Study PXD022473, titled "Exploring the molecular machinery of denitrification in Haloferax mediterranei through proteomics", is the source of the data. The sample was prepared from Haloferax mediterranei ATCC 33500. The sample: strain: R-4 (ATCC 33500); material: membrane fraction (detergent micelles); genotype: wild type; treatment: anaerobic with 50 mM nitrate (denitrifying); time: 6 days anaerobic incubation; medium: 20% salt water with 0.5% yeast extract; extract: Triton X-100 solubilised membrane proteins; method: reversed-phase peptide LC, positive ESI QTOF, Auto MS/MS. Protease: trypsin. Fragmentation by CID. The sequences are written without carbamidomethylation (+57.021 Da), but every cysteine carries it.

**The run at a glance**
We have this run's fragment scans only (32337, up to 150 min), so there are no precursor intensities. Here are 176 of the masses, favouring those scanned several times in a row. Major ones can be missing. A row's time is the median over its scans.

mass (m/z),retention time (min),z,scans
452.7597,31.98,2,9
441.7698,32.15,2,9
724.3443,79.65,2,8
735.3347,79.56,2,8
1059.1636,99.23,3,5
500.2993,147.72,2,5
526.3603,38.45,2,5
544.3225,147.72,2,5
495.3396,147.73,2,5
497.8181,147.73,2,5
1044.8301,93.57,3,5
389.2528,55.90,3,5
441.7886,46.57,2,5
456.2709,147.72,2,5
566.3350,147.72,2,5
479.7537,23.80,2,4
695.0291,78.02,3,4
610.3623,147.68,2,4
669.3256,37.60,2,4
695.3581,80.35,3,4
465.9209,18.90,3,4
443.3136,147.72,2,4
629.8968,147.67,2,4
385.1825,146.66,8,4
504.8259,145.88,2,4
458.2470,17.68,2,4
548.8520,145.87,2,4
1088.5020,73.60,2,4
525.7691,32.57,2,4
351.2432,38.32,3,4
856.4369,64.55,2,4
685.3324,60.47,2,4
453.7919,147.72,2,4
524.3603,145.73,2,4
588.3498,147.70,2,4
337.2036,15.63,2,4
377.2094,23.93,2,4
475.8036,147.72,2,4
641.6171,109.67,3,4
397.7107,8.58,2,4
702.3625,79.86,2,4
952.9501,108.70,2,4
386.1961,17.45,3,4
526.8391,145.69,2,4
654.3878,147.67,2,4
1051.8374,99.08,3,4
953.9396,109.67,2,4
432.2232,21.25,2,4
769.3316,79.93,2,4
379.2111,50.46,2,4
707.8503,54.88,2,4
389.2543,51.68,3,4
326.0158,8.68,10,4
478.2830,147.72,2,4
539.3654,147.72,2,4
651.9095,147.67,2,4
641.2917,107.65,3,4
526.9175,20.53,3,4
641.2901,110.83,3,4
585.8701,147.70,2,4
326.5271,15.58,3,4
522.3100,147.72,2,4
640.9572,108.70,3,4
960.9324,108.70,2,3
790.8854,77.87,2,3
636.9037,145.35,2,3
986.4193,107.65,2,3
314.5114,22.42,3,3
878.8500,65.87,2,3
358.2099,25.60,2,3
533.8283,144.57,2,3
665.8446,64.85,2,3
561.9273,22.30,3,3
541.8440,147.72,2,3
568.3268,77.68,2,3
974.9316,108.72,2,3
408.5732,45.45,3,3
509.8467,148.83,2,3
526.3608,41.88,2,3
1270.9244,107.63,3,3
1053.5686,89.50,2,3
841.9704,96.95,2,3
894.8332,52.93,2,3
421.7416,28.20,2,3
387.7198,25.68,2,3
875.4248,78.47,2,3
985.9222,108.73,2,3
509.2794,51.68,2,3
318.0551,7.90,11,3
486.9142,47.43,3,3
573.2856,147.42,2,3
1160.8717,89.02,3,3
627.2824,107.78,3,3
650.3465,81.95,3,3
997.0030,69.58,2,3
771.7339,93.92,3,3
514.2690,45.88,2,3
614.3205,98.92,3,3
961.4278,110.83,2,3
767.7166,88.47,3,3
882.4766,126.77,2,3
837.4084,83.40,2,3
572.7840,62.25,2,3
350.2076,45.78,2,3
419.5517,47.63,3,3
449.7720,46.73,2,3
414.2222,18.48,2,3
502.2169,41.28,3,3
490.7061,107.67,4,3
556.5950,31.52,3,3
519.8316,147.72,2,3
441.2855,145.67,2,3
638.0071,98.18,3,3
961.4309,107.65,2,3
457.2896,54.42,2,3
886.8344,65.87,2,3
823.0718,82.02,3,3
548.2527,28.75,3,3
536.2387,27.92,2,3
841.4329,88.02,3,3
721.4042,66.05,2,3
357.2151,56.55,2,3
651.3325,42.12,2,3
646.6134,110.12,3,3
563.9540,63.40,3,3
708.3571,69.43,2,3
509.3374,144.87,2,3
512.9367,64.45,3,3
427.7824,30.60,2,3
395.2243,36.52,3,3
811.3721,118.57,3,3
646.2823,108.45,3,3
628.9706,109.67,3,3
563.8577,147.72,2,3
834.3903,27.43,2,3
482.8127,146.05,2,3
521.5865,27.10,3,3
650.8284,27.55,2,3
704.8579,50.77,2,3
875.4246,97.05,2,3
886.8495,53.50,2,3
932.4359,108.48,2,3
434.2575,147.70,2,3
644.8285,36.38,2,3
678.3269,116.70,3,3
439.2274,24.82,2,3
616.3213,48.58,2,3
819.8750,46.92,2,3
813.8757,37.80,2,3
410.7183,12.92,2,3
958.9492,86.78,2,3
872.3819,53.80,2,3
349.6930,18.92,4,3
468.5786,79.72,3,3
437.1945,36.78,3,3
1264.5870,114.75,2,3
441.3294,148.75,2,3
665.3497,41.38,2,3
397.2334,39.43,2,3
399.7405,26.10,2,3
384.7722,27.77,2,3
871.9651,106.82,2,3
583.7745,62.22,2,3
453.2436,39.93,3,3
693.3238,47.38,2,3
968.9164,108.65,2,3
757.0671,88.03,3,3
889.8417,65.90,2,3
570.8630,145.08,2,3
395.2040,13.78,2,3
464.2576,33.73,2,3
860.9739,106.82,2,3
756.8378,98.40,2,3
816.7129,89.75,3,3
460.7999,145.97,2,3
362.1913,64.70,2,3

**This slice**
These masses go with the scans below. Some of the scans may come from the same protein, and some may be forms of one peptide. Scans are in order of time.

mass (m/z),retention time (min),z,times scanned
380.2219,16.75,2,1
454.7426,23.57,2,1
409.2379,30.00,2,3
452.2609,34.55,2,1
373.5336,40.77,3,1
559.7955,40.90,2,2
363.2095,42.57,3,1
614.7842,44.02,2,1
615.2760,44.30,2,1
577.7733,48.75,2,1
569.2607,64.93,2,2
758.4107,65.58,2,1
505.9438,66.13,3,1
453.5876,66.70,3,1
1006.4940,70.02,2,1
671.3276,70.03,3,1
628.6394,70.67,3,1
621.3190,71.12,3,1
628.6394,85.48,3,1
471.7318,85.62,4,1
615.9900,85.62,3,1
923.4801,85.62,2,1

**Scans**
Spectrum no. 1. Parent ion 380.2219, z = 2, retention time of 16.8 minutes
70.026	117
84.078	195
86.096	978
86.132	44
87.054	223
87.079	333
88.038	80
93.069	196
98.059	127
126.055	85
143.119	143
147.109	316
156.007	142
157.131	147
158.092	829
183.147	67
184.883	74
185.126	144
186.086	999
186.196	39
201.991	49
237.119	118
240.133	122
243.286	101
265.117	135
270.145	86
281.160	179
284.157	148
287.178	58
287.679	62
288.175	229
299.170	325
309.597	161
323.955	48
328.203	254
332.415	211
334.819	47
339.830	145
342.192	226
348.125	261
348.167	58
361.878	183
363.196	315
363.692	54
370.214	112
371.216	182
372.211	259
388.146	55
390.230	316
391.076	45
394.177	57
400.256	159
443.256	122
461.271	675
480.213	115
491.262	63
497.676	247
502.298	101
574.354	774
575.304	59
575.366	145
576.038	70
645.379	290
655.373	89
Annotated peaks: 390.23 y4 | 461.27 y5 | 574.35 y6 | 287.68 y6²⁺ | 186.09 b2 | 299.17 b3 | 370.21 b4 | 443.26 y5-H2O | 281.16 b3-H2O | 87.05 a1 | 158.09 a2 | 371.22 prec-H2O²⁺ | 185.13 internal-AL | 86.10 Imm-L/I
Possible peptides:
- NALAGSVK | 85%
From: ABC transporter substrate-binding protein (BM92_18060, A0A059TYS0)

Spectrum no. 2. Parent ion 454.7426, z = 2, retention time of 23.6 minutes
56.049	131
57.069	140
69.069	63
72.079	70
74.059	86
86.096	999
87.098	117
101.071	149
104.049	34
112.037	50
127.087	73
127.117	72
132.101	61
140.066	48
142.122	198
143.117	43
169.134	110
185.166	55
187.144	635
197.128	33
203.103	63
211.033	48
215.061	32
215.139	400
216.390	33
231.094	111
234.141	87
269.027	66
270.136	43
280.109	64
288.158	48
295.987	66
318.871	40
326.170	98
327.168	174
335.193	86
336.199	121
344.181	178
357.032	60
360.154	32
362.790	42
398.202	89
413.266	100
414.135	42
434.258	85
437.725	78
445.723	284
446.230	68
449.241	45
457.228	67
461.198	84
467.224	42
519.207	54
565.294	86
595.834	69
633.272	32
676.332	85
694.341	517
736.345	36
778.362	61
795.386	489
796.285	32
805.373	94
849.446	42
Annotated peaks: 234.14 y2 | 335.19 y3 | 434.26 y4 | 565.29 y5 | 694.34 y6 | 795.39 y7 | 398.20 y7²⁺ | 215.14 b2 | 344.18 b3 | 676.33 y6-H2O | 778.36 y7-NH3 | 197.13 b2-H2O | 326.17 b3-H2O | 187.14 a2 | 446.23 prec-NH3²⁺ | 72.08 Imm-V | 74.06 Imm-T | 86.10 Imm-L/I | 87.10 Imm-L/I+i
Possible peptides:
- ITEMVTSK | 99%
From: ABC transporter substrate-binding protein (BM92_18060, A0A059TYS0)

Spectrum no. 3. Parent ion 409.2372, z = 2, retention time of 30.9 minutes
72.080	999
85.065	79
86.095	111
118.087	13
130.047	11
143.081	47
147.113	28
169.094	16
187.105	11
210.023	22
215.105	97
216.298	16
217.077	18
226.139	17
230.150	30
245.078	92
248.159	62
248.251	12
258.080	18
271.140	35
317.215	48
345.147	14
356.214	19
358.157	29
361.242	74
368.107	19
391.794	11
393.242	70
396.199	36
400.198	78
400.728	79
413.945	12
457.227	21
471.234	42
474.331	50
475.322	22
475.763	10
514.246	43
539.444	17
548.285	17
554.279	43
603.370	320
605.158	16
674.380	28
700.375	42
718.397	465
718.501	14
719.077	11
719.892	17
Annotated peaks: 147.11 y1 | 248.16 y2 | 361.24 y3 | 474.33 y4 | 603.37 y5 | 718.40 y6 | 215.11 b2 | 457.23 b4 | 230.15 y2-H2O | 700.38 y6-H2O | 187.11 a2 | 400.73 prec-NH3²⁺ | 245.08 internal-DE | 356.21 internal-ELL | 72.08 Imm-V | 86.10 Imm-L/I
Possible peptides:
- VDELLTK | 99%
From: ABC transporter substrate-binding protein (BM92_18060, A0A059TYS0)

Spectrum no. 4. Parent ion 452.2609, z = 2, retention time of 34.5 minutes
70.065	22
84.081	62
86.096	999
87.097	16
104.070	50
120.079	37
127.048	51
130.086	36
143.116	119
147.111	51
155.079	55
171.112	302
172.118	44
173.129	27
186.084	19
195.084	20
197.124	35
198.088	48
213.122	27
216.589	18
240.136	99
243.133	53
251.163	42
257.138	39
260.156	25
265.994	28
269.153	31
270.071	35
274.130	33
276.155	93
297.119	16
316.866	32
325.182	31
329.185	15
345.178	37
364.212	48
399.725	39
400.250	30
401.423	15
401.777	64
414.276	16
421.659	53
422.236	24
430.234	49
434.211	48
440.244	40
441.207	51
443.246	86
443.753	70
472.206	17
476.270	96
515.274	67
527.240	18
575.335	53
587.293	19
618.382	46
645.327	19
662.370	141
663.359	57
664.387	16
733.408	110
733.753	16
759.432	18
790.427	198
Annotated peaks: 147.11 y1 | 276.16 y2 | 476.27 y4 | 575.34 y5 | 662.37 y6 | 733.41 y7 | 790.43 y8 | 171.11 b2 | 329.19 b4 | 515.27 b6 | 130.09 y1-NH3 | 143.12 a2 | 443.75 prec-NH3²⁺ | 243.13 internal-IE | 345.18 internal-ASVS | 84.08 Imm-K-NH3 | 86.10 Imm-L/I
Possible peptides:
- LGASVSIEK | 99%
From: ABC transporter substrate-binding protein (BM92_18060, A0A059TYS0)

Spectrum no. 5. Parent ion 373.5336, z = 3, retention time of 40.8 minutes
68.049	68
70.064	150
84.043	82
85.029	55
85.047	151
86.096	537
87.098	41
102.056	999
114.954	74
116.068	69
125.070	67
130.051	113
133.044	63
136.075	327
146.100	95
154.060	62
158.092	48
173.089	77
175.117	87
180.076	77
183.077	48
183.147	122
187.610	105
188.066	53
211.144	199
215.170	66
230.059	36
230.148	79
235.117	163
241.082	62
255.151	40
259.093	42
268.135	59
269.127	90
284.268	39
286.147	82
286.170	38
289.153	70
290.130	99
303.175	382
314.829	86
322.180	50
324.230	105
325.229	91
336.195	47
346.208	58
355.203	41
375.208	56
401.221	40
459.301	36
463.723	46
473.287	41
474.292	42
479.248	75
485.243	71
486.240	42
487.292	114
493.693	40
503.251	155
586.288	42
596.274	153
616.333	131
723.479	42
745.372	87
Annotated peaks: 175.12 y1 | 303.18 y2 | 187.61 y3²⁺ | 503.25 y4 | 211.14 b2 | 324.23 b3 | 487.29 b4 | 616.33 b5 | 745.37 b6 | 158.09 y1-NH3 | 286.15 y2-NH3 | 485.24 y4-H2O | 183.15 a2 | 70.06 Imm-P | 84.04 Imm-E-H2O | 86.10 Imm-L/I | 102.06 Imm-E | 136.08 Imm-Y
Possible peptides:
- IPLYEEAQR | 99%
From: ABC transporter substrate-binding protein (BM92_18060, A0A059TYS0)

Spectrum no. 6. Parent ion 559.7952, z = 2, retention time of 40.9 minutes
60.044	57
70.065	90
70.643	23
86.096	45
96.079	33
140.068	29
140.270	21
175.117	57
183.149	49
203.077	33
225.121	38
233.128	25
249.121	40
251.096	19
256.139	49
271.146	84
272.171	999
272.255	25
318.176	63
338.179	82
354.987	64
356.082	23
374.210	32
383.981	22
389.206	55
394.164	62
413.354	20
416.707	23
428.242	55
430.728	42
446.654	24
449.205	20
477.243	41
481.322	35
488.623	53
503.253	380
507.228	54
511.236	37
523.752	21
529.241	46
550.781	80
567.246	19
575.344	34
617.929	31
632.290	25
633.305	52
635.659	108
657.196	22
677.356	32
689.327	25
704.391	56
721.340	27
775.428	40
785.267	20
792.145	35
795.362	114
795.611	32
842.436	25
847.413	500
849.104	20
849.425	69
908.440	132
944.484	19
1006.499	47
Annotated peaks: 175.12 y1 | 374.21 y3 | 503.25 y4 | 632.29 y5 | 795.36 y6 | 908.44 y7 | 944.48 b8 | 183.15 a2 | 550.78 prec-H2O²⁺ | 70.07 Imm-P | 86.10 Imm-L/I
Possible peptides:
- IPLYEEAQR | 99%
From: ABC transporter substrate-binding protein (BM92_18060, A0A059TYS0)

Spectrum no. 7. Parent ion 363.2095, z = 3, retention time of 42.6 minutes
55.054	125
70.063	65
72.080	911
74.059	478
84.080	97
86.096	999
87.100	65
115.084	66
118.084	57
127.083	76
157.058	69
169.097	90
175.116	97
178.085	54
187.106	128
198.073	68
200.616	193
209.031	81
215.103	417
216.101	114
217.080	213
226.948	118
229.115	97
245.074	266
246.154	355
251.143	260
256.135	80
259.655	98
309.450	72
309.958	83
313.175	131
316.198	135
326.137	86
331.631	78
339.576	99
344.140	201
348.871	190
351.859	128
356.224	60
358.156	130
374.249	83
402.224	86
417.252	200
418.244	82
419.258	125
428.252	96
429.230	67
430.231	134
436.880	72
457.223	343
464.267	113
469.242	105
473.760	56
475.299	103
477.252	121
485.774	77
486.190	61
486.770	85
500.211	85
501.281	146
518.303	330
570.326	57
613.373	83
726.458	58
Relative to scan 3, the neutral mass is about 270.15 Da heavier. Shared peaks include scan 3's b2 and b4. Shifted by that mass: that scan's y1 to 417.25 (y3 here), y2 to 518.30 (y4 here).
Annotated peaks: 175.12 y1 | 246.15 y2 | 417.25 y3 | 518.30 y4 | 259.66 y4²⁺ | 316.20 y5²⁺ | 215.10 b2 | 344.14 b3 | 457.22 b4 | 200.62 y3-NH3²⁺ | 501.28 y4-NH3 | 251.14 y4-NH3²⁺ | 613.37 y5-H2O | 726.46 y6-H2O | 428.25 y7-H2O²⁺ | 485.77 y8-H2O²⁺ | 326.14 b3-H2O | 187.11 a2 | 429.23 a4 | 217.08 internal-DE-CO | 245.07 internal-DE | 358.16 internal-DEL | 72.08 Imm-V | 74.06 Imm-T | 86.10 Imm-L/I | 87.10 Imm-L/I+i
Possible peptides:
- VDELLTK[+43.0058]AR | 90%
From: ABC transporter substrate-binding protein (BM92_18060, A0A059TYS0)

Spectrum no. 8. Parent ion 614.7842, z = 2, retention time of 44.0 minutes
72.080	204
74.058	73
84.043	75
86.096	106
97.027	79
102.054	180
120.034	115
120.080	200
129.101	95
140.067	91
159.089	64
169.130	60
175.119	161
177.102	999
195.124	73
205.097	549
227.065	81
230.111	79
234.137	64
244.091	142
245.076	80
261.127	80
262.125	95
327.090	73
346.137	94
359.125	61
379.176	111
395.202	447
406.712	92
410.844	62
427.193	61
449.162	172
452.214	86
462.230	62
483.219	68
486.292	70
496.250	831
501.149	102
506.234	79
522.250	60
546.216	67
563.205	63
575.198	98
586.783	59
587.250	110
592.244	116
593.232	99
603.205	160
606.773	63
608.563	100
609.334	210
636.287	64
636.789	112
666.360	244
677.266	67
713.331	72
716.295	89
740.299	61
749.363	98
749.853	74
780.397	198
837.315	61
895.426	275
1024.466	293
Annotated peaks: 175.12 y1 | 395.20 y3 | 496.25 y4 | 609.33 y5 | 666.36 y6 | 780.40 y7 | 895.43 y8 | 1024.47 y9 | 205.10 b2 | 449.16 b4 | 563.21 b5 | 603.21 b6-NH3 | 716.30 b7-NH3 | 177.10 a2 | 227.07 internal-ED-H2O | 245.08 internal-ED | 84.04 Imm-E-H2O | 86.10 Imm-L/I | 102.05 Imm-E | 120.08 Imm-F
Possible peptides:
- GFEDNGITGYR | 99%
From: ABC transporter substrate-binding protein (BM92_18060, A0A059TYS0)

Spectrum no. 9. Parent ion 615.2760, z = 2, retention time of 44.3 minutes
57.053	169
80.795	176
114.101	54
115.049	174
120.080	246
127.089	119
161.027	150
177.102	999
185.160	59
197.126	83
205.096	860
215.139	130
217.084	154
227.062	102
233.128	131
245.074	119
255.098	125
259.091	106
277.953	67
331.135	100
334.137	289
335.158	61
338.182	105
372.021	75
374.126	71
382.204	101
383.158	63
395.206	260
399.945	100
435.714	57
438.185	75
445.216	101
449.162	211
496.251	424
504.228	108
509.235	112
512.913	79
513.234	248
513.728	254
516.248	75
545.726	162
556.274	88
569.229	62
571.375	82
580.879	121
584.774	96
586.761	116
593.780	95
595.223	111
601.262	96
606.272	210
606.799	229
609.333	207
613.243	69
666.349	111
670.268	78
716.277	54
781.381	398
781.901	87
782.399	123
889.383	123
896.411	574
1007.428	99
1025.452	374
Against scan 8, the neutral mass is about 0.98 Da heavier. The peaks in common include that scan's b2, b4, y3, y4, y5 and y6. Moved by the same mass: that scan's y7 to 781.38, y8 to 896.41, y9 to 1025.45.
Annotated peaks: 338.18 y2 | 395.21 y3 | 496.25 y4 | 609.33 y5 | 666.35 y6 | 781.38 y7 | 896.41 y8 | 1025.45 y9 | 513.23 y9²⁺ | 586.76 y10²⁺ | 205.10 b2 | 334.14 b3 | 449.16 b4 | 1007.43 y9-H2O | 504.23 y9-H2O²⁺ | 716.28 b7-H2O | 177.10 a2 | 606.27 prec-H2O²⁺ | 197.13 internal-IT-H2O | 215.14 internal-IT | 245.07 internal-ED | 120.08 Imm-F
Possible peptides:
- GFEDN[+0.9840]GITGYR | 99%
From: ABC transporter substrate-binding protein (BM92_18060, A0A059TYS0)

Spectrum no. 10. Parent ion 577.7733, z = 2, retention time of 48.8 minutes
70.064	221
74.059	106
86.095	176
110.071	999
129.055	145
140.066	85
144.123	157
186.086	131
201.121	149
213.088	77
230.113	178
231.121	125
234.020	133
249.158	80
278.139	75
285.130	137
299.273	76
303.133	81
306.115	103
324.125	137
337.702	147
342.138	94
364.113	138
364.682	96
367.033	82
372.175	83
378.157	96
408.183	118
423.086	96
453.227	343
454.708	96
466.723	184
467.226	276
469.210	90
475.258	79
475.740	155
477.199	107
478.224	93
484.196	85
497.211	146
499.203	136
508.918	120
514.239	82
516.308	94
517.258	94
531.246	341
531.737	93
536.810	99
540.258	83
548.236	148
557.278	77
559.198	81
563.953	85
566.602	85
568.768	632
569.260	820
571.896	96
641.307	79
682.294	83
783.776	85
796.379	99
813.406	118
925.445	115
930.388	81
Annotated peaks: 342.14 y3 | 641.31 y5 | 925.45 y7 | 230.11 b2 | 514.24 b4 | 813.41 b6 | 475.74 b7²⁺ | 540.26 b8²⁺ | 324.13 y3-H2O | 213.09 b2-NH3 | 497.21 b4-NH3 | 796.38 b6-NH3 | 466.72 b7-H2O²⁺ | 467.23 b7-NH3²⁺ | 531.25 b8-H2O²⁺ | 531.74 b8-NH3²⁺ | 568.77 prec-H2O²⁺ | 569.26 prec-NH3²⁺ | 74.06 Imm-T | 86.10 Imm-L/I | 110.07 Imm-H
Possible peptides:
- QTFHWLHEG | 98%
From: ABC transporter substrate-binding protein (BM92_18060, A0A059TYS0)

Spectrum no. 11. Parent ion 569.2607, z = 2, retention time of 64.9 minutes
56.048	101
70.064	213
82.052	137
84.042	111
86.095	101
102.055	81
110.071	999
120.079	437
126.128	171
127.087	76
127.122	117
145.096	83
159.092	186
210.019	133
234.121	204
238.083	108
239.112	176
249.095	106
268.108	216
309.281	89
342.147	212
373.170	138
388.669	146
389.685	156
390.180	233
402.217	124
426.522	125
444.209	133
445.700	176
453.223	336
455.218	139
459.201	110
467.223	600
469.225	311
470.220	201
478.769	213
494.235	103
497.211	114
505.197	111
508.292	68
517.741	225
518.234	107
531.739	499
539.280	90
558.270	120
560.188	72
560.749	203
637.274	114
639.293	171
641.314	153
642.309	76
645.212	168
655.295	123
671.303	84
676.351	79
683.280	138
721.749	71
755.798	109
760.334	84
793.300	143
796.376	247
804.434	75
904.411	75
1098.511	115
Relative to scan 10, the neutral mass is about 17.03 Da lighter. Recurring here: that scan's y3 and y5. Moved by the same mass, divided by the ion's charge: scan 10's b4 to 497.21, b6 to 796.38, b7²⁺ to 467.22, b8²⁺ to 531.74.
Annotated peaks: 342.15 y3 | 455.22 y4 | 641.31 y5 | 389.69 y6²⁺ | 497.21 b4 | 683.28 b5 | 796.38 b6 | 467.22 b7²⁺ | 531.74 b8²⁺ | 390.18 b6-NH3²⁺ | 655.30 a5 | 560.75 prec-NH3²⁺ | 86.10 Imm-L/I | 102.06 Imm-E | 110.07 Imm-H | 120.08 Imm-F | 159.09 Imm-W
Possible peptides:
- [-17.0265]-QTFHWLHEG | 99%
From: ABC transporter substrate-binding protein (BM92_18060, A0A059TYS0)

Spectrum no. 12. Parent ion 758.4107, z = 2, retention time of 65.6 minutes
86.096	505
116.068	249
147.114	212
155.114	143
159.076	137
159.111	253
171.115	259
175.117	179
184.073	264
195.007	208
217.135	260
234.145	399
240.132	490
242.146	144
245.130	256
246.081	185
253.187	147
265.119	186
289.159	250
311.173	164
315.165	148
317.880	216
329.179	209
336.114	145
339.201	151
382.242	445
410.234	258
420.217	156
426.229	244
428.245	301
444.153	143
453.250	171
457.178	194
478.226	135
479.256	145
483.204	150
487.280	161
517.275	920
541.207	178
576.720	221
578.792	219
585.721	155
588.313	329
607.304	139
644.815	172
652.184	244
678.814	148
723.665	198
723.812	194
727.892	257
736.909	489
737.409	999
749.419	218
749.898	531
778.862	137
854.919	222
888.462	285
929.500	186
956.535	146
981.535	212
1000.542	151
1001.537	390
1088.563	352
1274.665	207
Compared with scan 4, this peptide measures about 612.30 Da heavier. Recurring here: that scan's b2, b4 and y1. Shifted by that mass: that scan's y2 to 888.46 (y7 here), y4 to 1088.56 (y9 here), y6 to 1274.67 (y11 here).
Annotated peaks: 147.11 y1 | 234.15 y2 | 420.22 y3 | 517.28 y4 | 588.31 y5 | 888.46 y7 | 1001.54 y8 | 1088.56 y9 | 1274.67 y11 | 171.12 b2 | 242.15 b3 | 329.18 b4 | 428.25 b5 | 311.17 b4-H2O | 410.23 b5-H2O | 981.54 b10-H2O | 749.42 prec-H2O²⁺ | 749.90 prec-NH3²⁺ | 315.17 internal-GASV | 86.10 Imm-L/I
Possible peptides:
- LGASVSIEK[+43.0058]APWSK | 90%
From: ABC transporter substrate-binding protein (BM92_18060, A0A059TYS0)

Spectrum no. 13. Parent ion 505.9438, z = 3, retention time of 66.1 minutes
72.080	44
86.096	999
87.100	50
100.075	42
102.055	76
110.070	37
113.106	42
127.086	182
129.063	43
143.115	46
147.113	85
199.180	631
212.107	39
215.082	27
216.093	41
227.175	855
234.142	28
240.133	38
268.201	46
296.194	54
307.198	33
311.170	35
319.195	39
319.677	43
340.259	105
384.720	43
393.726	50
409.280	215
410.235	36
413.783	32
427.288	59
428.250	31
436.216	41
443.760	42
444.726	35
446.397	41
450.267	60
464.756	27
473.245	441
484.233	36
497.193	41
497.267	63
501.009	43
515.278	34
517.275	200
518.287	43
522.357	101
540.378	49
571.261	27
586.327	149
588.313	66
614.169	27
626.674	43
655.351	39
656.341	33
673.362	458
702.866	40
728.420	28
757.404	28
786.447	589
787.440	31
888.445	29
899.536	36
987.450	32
The same neutral mass as scan 12, in a different charge state. Recurring here: that scan's b5, y1, y2, y4, y5 and y7.
Annotated peaks: 147.11 y1 | 234.14 y2 | 517.28 y4 | 588.31 y5 | 888.45 y7 | 444.73 y7²⁺ | 673.36 y12²⁺ | 428.25 b5 | 515.28 b6 | 757.40 b8 | 464.76 b9²⁺ | 436.22 y7-NH3²⁺ | 311.17 b4-H2O | 410.24 b5-H2O | 497.27 b6-H2O | 143.12 a2 | 72.08 Imm-V | 86.10 Imm-L/I | 102.06 Imm-E | 87.10 Imm-L/I+i
Possible peptides:
- LGASVSIEK[+43.0058]APWSK | 90%
From: ABC transporter substrate-binding protein (BM92_18060, A0A059TYS0)

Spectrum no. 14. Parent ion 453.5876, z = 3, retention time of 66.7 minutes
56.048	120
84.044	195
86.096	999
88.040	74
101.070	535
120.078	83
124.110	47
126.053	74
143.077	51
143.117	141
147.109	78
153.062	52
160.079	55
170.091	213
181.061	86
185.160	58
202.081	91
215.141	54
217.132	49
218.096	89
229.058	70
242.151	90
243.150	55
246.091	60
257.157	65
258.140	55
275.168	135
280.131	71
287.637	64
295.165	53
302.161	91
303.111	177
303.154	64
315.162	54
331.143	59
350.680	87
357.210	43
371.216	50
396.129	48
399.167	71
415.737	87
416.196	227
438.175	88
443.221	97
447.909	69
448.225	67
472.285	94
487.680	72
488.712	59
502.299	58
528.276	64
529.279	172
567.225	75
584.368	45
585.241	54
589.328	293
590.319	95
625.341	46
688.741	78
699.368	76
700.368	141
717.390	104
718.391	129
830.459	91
Annotated peaks: 275.17 y2 | 502.30 y4 | 589.33 y5 | 295.17 y5²⁺ | 717.39 y6 | 830.46 y7 | 415.74 y7²⁺ | 472.29 y8²⁺ | 246.09 b2 | 303.11 b3 | 416.20 b4 | 529.28 b5 | 258.14 y2-NH3 | 699.37 y6-H2O | 700.37 y6-NH3 | 350.68 y6-NH3²⁺ | 399.17 b4-NH3 | 625.34 b6-NH3 | 218.10 a2 | 447.91 prec-NH3³⁺ | 202.08 internal-SN | 242.15 internal-LQ | 443.22 internal-LQSN | 84.04 Imm-Q-NH3 | 86.10 Imm-L/I | 101.07 Imm-Q
Possible peptides:
- NMGLLLQSNLQK | 99%
From: ABC transporter substrate-binding protein (BM92_18060, A0A059TYS0)

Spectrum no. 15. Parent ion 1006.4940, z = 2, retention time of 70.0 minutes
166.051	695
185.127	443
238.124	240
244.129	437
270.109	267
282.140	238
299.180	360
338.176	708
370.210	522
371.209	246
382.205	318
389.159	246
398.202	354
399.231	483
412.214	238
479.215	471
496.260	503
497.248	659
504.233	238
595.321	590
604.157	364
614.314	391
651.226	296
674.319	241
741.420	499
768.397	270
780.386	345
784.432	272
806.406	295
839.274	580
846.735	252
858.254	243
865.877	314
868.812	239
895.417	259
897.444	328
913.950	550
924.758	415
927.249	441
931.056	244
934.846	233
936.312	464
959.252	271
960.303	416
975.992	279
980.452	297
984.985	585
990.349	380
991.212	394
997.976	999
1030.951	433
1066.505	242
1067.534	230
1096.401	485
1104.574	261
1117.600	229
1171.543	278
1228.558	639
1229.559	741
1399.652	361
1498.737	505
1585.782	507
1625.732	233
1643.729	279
Against scan 8, the neutral mass is about 783.42 Da heavier. Recurring here: scan 8's y4, y7 and y8.
Annotated peaks: 338.18 y2 | 496.26 y4 | 780.39 y7 | 895.42 y8 | 1171.54 y10 | 1228.56 y11 | 1399.65 y12 | 1498.74 y13 | 1585.78 y14 | 913.95 y17²⁺ | 370.21 b4 | 784.43 b8 | 479.22 y4-NH3 | 504.23 y9-NH3²⁺ | 1625.73 y15-NH3 | 282.14 b3-NH3 | 595.32 b7-H2O | 997.98 prec-NH3²⁺ | 244.13 internal-GSV | 1229.56 y11+i
Possible peptides:
- NALAGSVK[+43.0058]GFEDNGITGYR | 90%
From: ABC transporter substrate-binding protein (BM92_18060, A0A059TYS0)

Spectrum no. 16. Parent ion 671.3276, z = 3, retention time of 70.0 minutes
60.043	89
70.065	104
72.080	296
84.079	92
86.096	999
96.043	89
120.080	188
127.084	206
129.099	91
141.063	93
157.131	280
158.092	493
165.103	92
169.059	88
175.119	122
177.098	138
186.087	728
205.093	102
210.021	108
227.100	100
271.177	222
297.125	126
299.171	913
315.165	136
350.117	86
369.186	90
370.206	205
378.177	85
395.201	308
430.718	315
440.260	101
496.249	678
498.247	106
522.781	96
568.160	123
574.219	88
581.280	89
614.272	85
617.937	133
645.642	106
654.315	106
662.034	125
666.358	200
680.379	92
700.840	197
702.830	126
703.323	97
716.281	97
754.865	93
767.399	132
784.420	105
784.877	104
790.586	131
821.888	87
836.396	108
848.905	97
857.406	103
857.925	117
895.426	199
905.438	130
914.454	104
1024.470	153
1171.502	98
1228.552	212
The same neutral mass as scan 15, in a different charge state and at about the same time. Shared peaks include that scan's b4, b8, y4, y8 and y11.
Annotated peaks: 175.12 y1 | 395.20 y3 | 496.25 y4 | 666.36 y6 | 895.43 y8 | 1024.47 y9 | 1228.55 y11 | 821.89 y15²⁺ | 857.41 y16²⁺ | 186.09 b2 | 299.17 b3 | 370.21 b4 | 784.42 b8 | 378.18 y3-NH3 | 784.88 y14-NH3²⁺ | 848.91 y16-NH3²⁺ | 905.44 y17-NH3²⁺ | 169.06 b2-NH3 | 767.40 b8-NH3 | 158.09 a2 | 271.18 a3 | 315.17 internal-AGSV | 72.08 Imm-V | 86.10 Imm-L/I | 120.08 Imm-F
Possible peptides:
- NALAGSVK[+43.0058]GFEDNGITGYR | 85%
From: ABC transporter substrate-binding protein (BM92_18060, A0A059TYS0)

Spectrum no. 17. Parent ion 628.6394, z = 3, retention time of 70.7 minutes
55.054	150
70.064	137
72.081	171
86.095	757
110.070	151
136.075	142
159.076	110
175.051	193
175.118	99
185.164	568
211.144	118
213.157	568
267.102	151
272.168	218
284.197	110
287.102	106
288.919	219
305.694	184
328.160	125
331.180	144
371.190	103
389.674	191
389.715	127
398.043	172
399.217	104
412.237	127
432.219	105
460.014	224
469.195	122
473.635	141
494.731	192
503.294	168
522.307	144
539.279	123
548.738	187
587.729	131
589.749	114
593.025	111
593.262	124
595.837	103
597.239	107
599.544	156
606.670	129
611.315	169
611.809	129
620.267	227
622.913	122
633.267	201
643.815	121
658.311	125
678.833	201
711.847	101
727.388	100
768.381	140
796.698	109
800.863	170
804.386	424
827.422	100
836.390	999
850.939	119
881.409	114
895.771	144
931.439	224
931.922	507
Annotated peaks: none made
Possible peptides: unassigned

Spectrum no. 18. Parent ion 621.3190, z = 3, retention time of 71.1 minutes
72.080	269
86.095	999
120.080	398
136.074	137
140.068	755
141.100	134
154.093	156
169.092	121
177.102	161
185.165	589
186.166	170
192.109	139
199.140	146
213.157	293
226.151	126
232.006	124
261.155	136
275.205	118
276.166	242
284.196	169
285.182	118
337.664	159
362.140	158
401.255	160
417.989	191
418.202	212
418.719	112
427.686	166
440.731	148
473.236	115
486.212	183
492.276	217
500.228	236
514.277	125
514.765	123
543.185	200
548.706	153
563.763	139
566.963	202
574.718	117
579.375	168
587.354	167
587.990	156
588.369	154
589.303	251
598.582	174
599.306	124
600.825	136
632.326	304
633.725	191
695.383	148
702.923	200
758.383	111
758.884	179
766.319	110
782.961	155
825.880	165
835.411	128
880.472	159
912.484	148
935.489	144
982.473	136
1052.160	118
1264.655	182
Annotated peaks: 276.17 y2 | 589.30 y5 | 835.41 y7 | 418.20 y7²⁺ | 982.47 y8 | 632.33 y11²⁺ | 213.16 b2 | 284.20 b3 | 599.31 b6 | 880.47 b9 | 185.17 a2 | 72.08 Imm-V | 86.10 Imm-L/I | 120.08 Imm-F | 186.17 a2+i
Possible peptides:
- VIADEAPALFVM[+15.9949]NQATR | 90%
From: ABC transporter substrate-binding protein (BM92_18060, A0A059TYS0)

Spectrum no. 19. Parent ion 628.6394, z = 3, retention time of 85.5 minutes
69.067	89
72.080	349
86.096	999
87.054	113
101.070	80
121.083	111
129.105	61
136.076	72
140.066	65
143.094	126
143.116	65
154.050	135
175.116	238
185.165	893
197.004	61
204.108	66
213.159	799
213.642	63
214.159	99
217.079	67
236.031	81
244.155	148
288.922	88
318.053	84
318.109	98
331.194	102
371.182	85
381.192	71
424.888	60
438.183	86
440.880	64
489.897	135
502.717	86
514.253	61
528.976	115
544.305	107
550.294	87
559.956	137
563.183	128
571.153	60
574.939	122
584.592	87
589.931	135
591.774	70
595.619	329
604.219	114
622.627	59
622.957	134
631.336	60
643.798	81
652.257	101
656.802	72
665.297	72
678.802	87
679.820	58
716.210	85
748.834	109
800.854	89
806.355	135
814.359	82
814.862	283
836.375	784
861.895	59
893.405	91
Annotated peaks: none made
Possible peptides: no peptide assigned

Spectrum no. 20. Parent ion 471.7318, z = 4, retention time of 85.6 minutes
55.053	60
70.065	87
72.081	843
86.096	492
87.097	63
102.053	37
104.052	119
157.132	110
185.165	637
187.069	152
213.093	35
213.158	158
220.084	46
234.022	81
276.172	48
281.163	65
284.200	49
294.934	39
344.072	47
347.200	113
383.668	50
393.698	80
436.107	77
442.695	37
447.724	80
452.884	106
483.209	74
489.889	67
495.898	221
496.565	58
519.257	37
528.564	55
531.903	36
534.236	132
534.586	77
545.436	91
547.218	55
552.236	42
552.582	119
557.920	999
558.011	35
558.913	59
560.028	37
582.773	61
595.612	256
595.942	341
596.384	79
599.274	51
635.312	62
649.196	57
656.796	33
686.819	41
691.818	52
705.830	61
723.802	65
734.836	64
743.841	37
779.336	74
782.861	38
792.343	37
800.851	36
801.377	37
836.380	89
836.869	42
Annotated peaks: none made
Possible peptides: unknown

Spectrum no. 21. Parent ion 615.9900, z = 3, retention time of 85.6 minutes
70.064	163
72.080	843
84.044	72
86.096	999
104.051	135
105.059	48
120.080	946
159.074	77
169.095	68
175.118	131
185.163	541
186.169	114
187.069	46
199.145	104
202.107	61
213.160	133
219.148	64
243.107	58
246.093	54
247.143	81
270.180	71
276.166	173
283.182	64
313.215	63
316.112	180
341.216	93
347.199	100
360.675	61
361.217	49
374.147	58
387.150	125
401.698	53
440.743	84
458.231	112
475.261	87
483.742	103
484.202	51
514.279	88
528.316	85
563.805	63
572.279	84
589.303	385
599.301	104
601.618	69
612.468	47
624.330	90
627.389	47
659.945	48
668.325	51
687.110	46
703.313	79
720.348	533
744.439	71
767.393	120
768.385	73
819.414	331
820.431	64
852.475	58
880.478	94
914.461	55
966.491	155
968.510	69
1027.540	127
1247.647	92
Compared with scan 18, the neutral mass is about 15.99 Da lighter. The peaks in common include scan 18's b2, b6, b9, y2 and y5. Moved by the same mass, divided by the ion's charge: that scan's y7 to 819.41, y8 to 966.49, y11²⁺ to 624.33.
Annotated peaks: 175.12 y1 | 276.17 y2 | 347.20 y3 | 475.26 y4 | 589.30 y5 | 720.35 y6 | 360.68 y6²⁺ | 819.41 y7 | 966.49 y8 | 483.74 y8²⁺ | 1247.65 y11 | 624.33 y11²⁺ | 213.16 b2 | 599.30 b6 | 767.39 b8 | 880.48 b9 | 1027.54 b10 | 458.23 y4-NH3 | 572.28 y5-NH3 | 703.31 y6-NH3 | 401.70 y7-NH3²⁺ | 185.16 a2 | 852.48 a9 | 159.07 internal-AD-CO | 169.10 internal-AP | 187.07 internal-AD | 219.15 internal-FV-CO | 243.11 internal-NQ | 247.14 internal-FV | 316.11 internal-ADE | 374.15 internal-MNQ | 387.15 internal-ADEA | 528.32 internal-PALFV | 70.06 Imm-P | 72.08 Imm-V | 84.04 Imm-E-H2O | 86.10 Imm-L/I | 104.05 Imm-M | 120.08 Imm-F
Possible peptides:
- VIADEAPALFVMNQATR | 99%
From: ABC transporter substrate-binding protein (BM92_18060, A0A059TYS0)

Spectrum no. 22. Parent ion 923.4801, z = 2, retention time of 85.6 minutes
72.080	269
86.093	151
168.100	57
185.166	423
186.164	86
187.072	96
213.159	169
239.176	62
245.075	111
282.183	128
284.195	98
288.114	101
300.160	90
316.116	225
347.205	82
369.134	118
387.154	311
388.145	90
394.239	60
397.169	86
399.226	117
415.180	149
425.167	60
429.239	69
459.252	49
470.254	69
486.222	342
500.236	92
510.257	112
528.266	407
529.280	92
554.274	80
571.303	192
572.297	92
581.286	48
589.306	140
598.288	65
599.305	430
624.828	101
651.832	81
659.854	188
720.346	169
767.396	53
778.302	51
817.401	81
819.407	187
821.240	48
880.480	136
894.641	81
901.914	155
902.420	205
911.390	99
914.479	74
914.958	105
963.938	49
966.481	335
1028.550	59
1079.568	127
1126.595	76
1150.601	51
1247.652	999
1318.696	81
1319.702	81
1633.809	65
Same neutral mass as scan 21, in a different charge state and at about the same time. Shared peaks include scan 21's b8, b9, y3, y5, y6, y7, y8 and y11.
Annotated peaks: 347.21 y3 | 589.31 y5 | 720.35 y6 | 819.41 y7 | 966.48 y8 | 1079.57 y9 | 1150.60 y10 | 1247.65 y11 | 1318.70 y12 | 659.85 y12²⁺ | 1633.81 y15 | 817.40 y15²⁺ | 213.16 b2 | 284.20 b3 | 399.23 b4 | 528.27 b5 | 599.31 b6 | 767.40 b8 | 880.48 b9 | 571.30 y5-H2O | 510.26 b5-H2O | 581.29 b6-H2O | 185.17 a2 | 914.48 prec-H2O²⁺ | 914.96 prec-NH3²⁺ | 187.07 internal-AD | 245.08 internal-DE | 282.18 internal-PAL | 316.12 internal-ADE | 387.15 internal-ADEA | 72.08 Imm-V | 1319.70 y12+i
Possible peptides:
- VIADEAPALFVMNQATR | 99%
From: ABC transporter substrate-binding protein (BM92_18060, A0A059TYS0)

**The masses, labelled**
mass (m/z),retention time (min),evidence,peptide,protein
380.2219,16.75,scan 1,NALAGSVK,ABC transporter substrate-binding protein (A0A059TYS0)
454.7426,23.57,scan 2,ITEMVTSK,ABC transporter substrate-binding protein (A0A059TYS0)
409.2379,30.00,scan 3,VDELLTK,ABC transporter substrate-binding protein (A0A059TYS0)
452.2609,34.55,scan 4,LGASVSIEK,ABC transporter substrate-binding protein (A0A059TYS0)
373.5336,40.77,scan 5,IPLYEEAQR,ABC transporter substrate-binding protein (A0A059TYS0)
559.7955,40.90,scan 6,IPLYEEAQR,ABC transporter substrate-binding protein (A0A059TYS0)
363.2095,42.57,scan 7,VDELLTK[+43.0058]AR,ABC transporter substrate-binding protein (A0A059TYS0)
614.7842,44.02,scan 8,GFEDNGITGYR,ABC transporter substrate-binding protein (A0A059TYS0)
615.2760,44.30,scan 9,GFEDN[+0.9840]GITGYR,ABC transporter substrate-binding protein (A0A059TYS0)
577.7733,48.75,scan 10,QTFHWLHEG,ABC transporter substrate-binding protein (A0A059TYS0)
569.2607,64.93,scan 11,[-17.0265]-QTFHWLHEG,ABC transporter substrate-binding protein (A0A059TYS0)
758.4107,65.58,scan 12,LGASVSIEK[+43.0058]APWSK,ABC transporter substrate-binding protein (A0A059TYS0)
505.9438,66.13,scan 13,LGASVSIEK[+43.0058]APWSK,ABC transporter substrate-binding protein (A0A059TYS0)
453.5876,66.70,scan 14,NMGLLLQSNLQK,ABC transporter substrate-binding protein (A0A059TYS0)
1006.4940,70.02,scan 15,NALAGSVK[+43.0058]GFEDNGITGYR,ABC transporter substrate-binding protein (A0A059TYS0)
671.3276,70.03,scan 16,NALAGSVK[+43.0058]GFEDNGITGYR,ABC transporter substrate-binding protein (A0A059TYS0)
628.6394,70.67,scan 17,unlabelled,-
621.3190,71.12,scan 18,VIADEAPALFVM[+15.9949]NQATR,ABC transporter substrate-binding protein (A0A059TYS0)
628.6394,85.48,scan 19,unlabelled,-
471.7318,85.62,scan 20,unlabelled,-
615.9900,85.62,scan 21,VIADEAPALFVMNQATR,ABC transporter substrate-binding protein (A0A059TYS0)
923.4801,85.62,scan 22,VIADEAPALFVMNQATR,ABC transporter substrate-binding protein (A0A059TYS0)

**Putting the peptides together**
- Scans 1, 2, 3, 4, 5, 6, 7, 8, 9, 10, 11, 12, 13, 14, 15, 16, 18, 21 and 22: 12 peptides of ABC transporter substrate-binding protein (BM92_18060, A0A059TYS0). These scans cover residues 416-449, 494-502 and 511-564 of its 564 residues.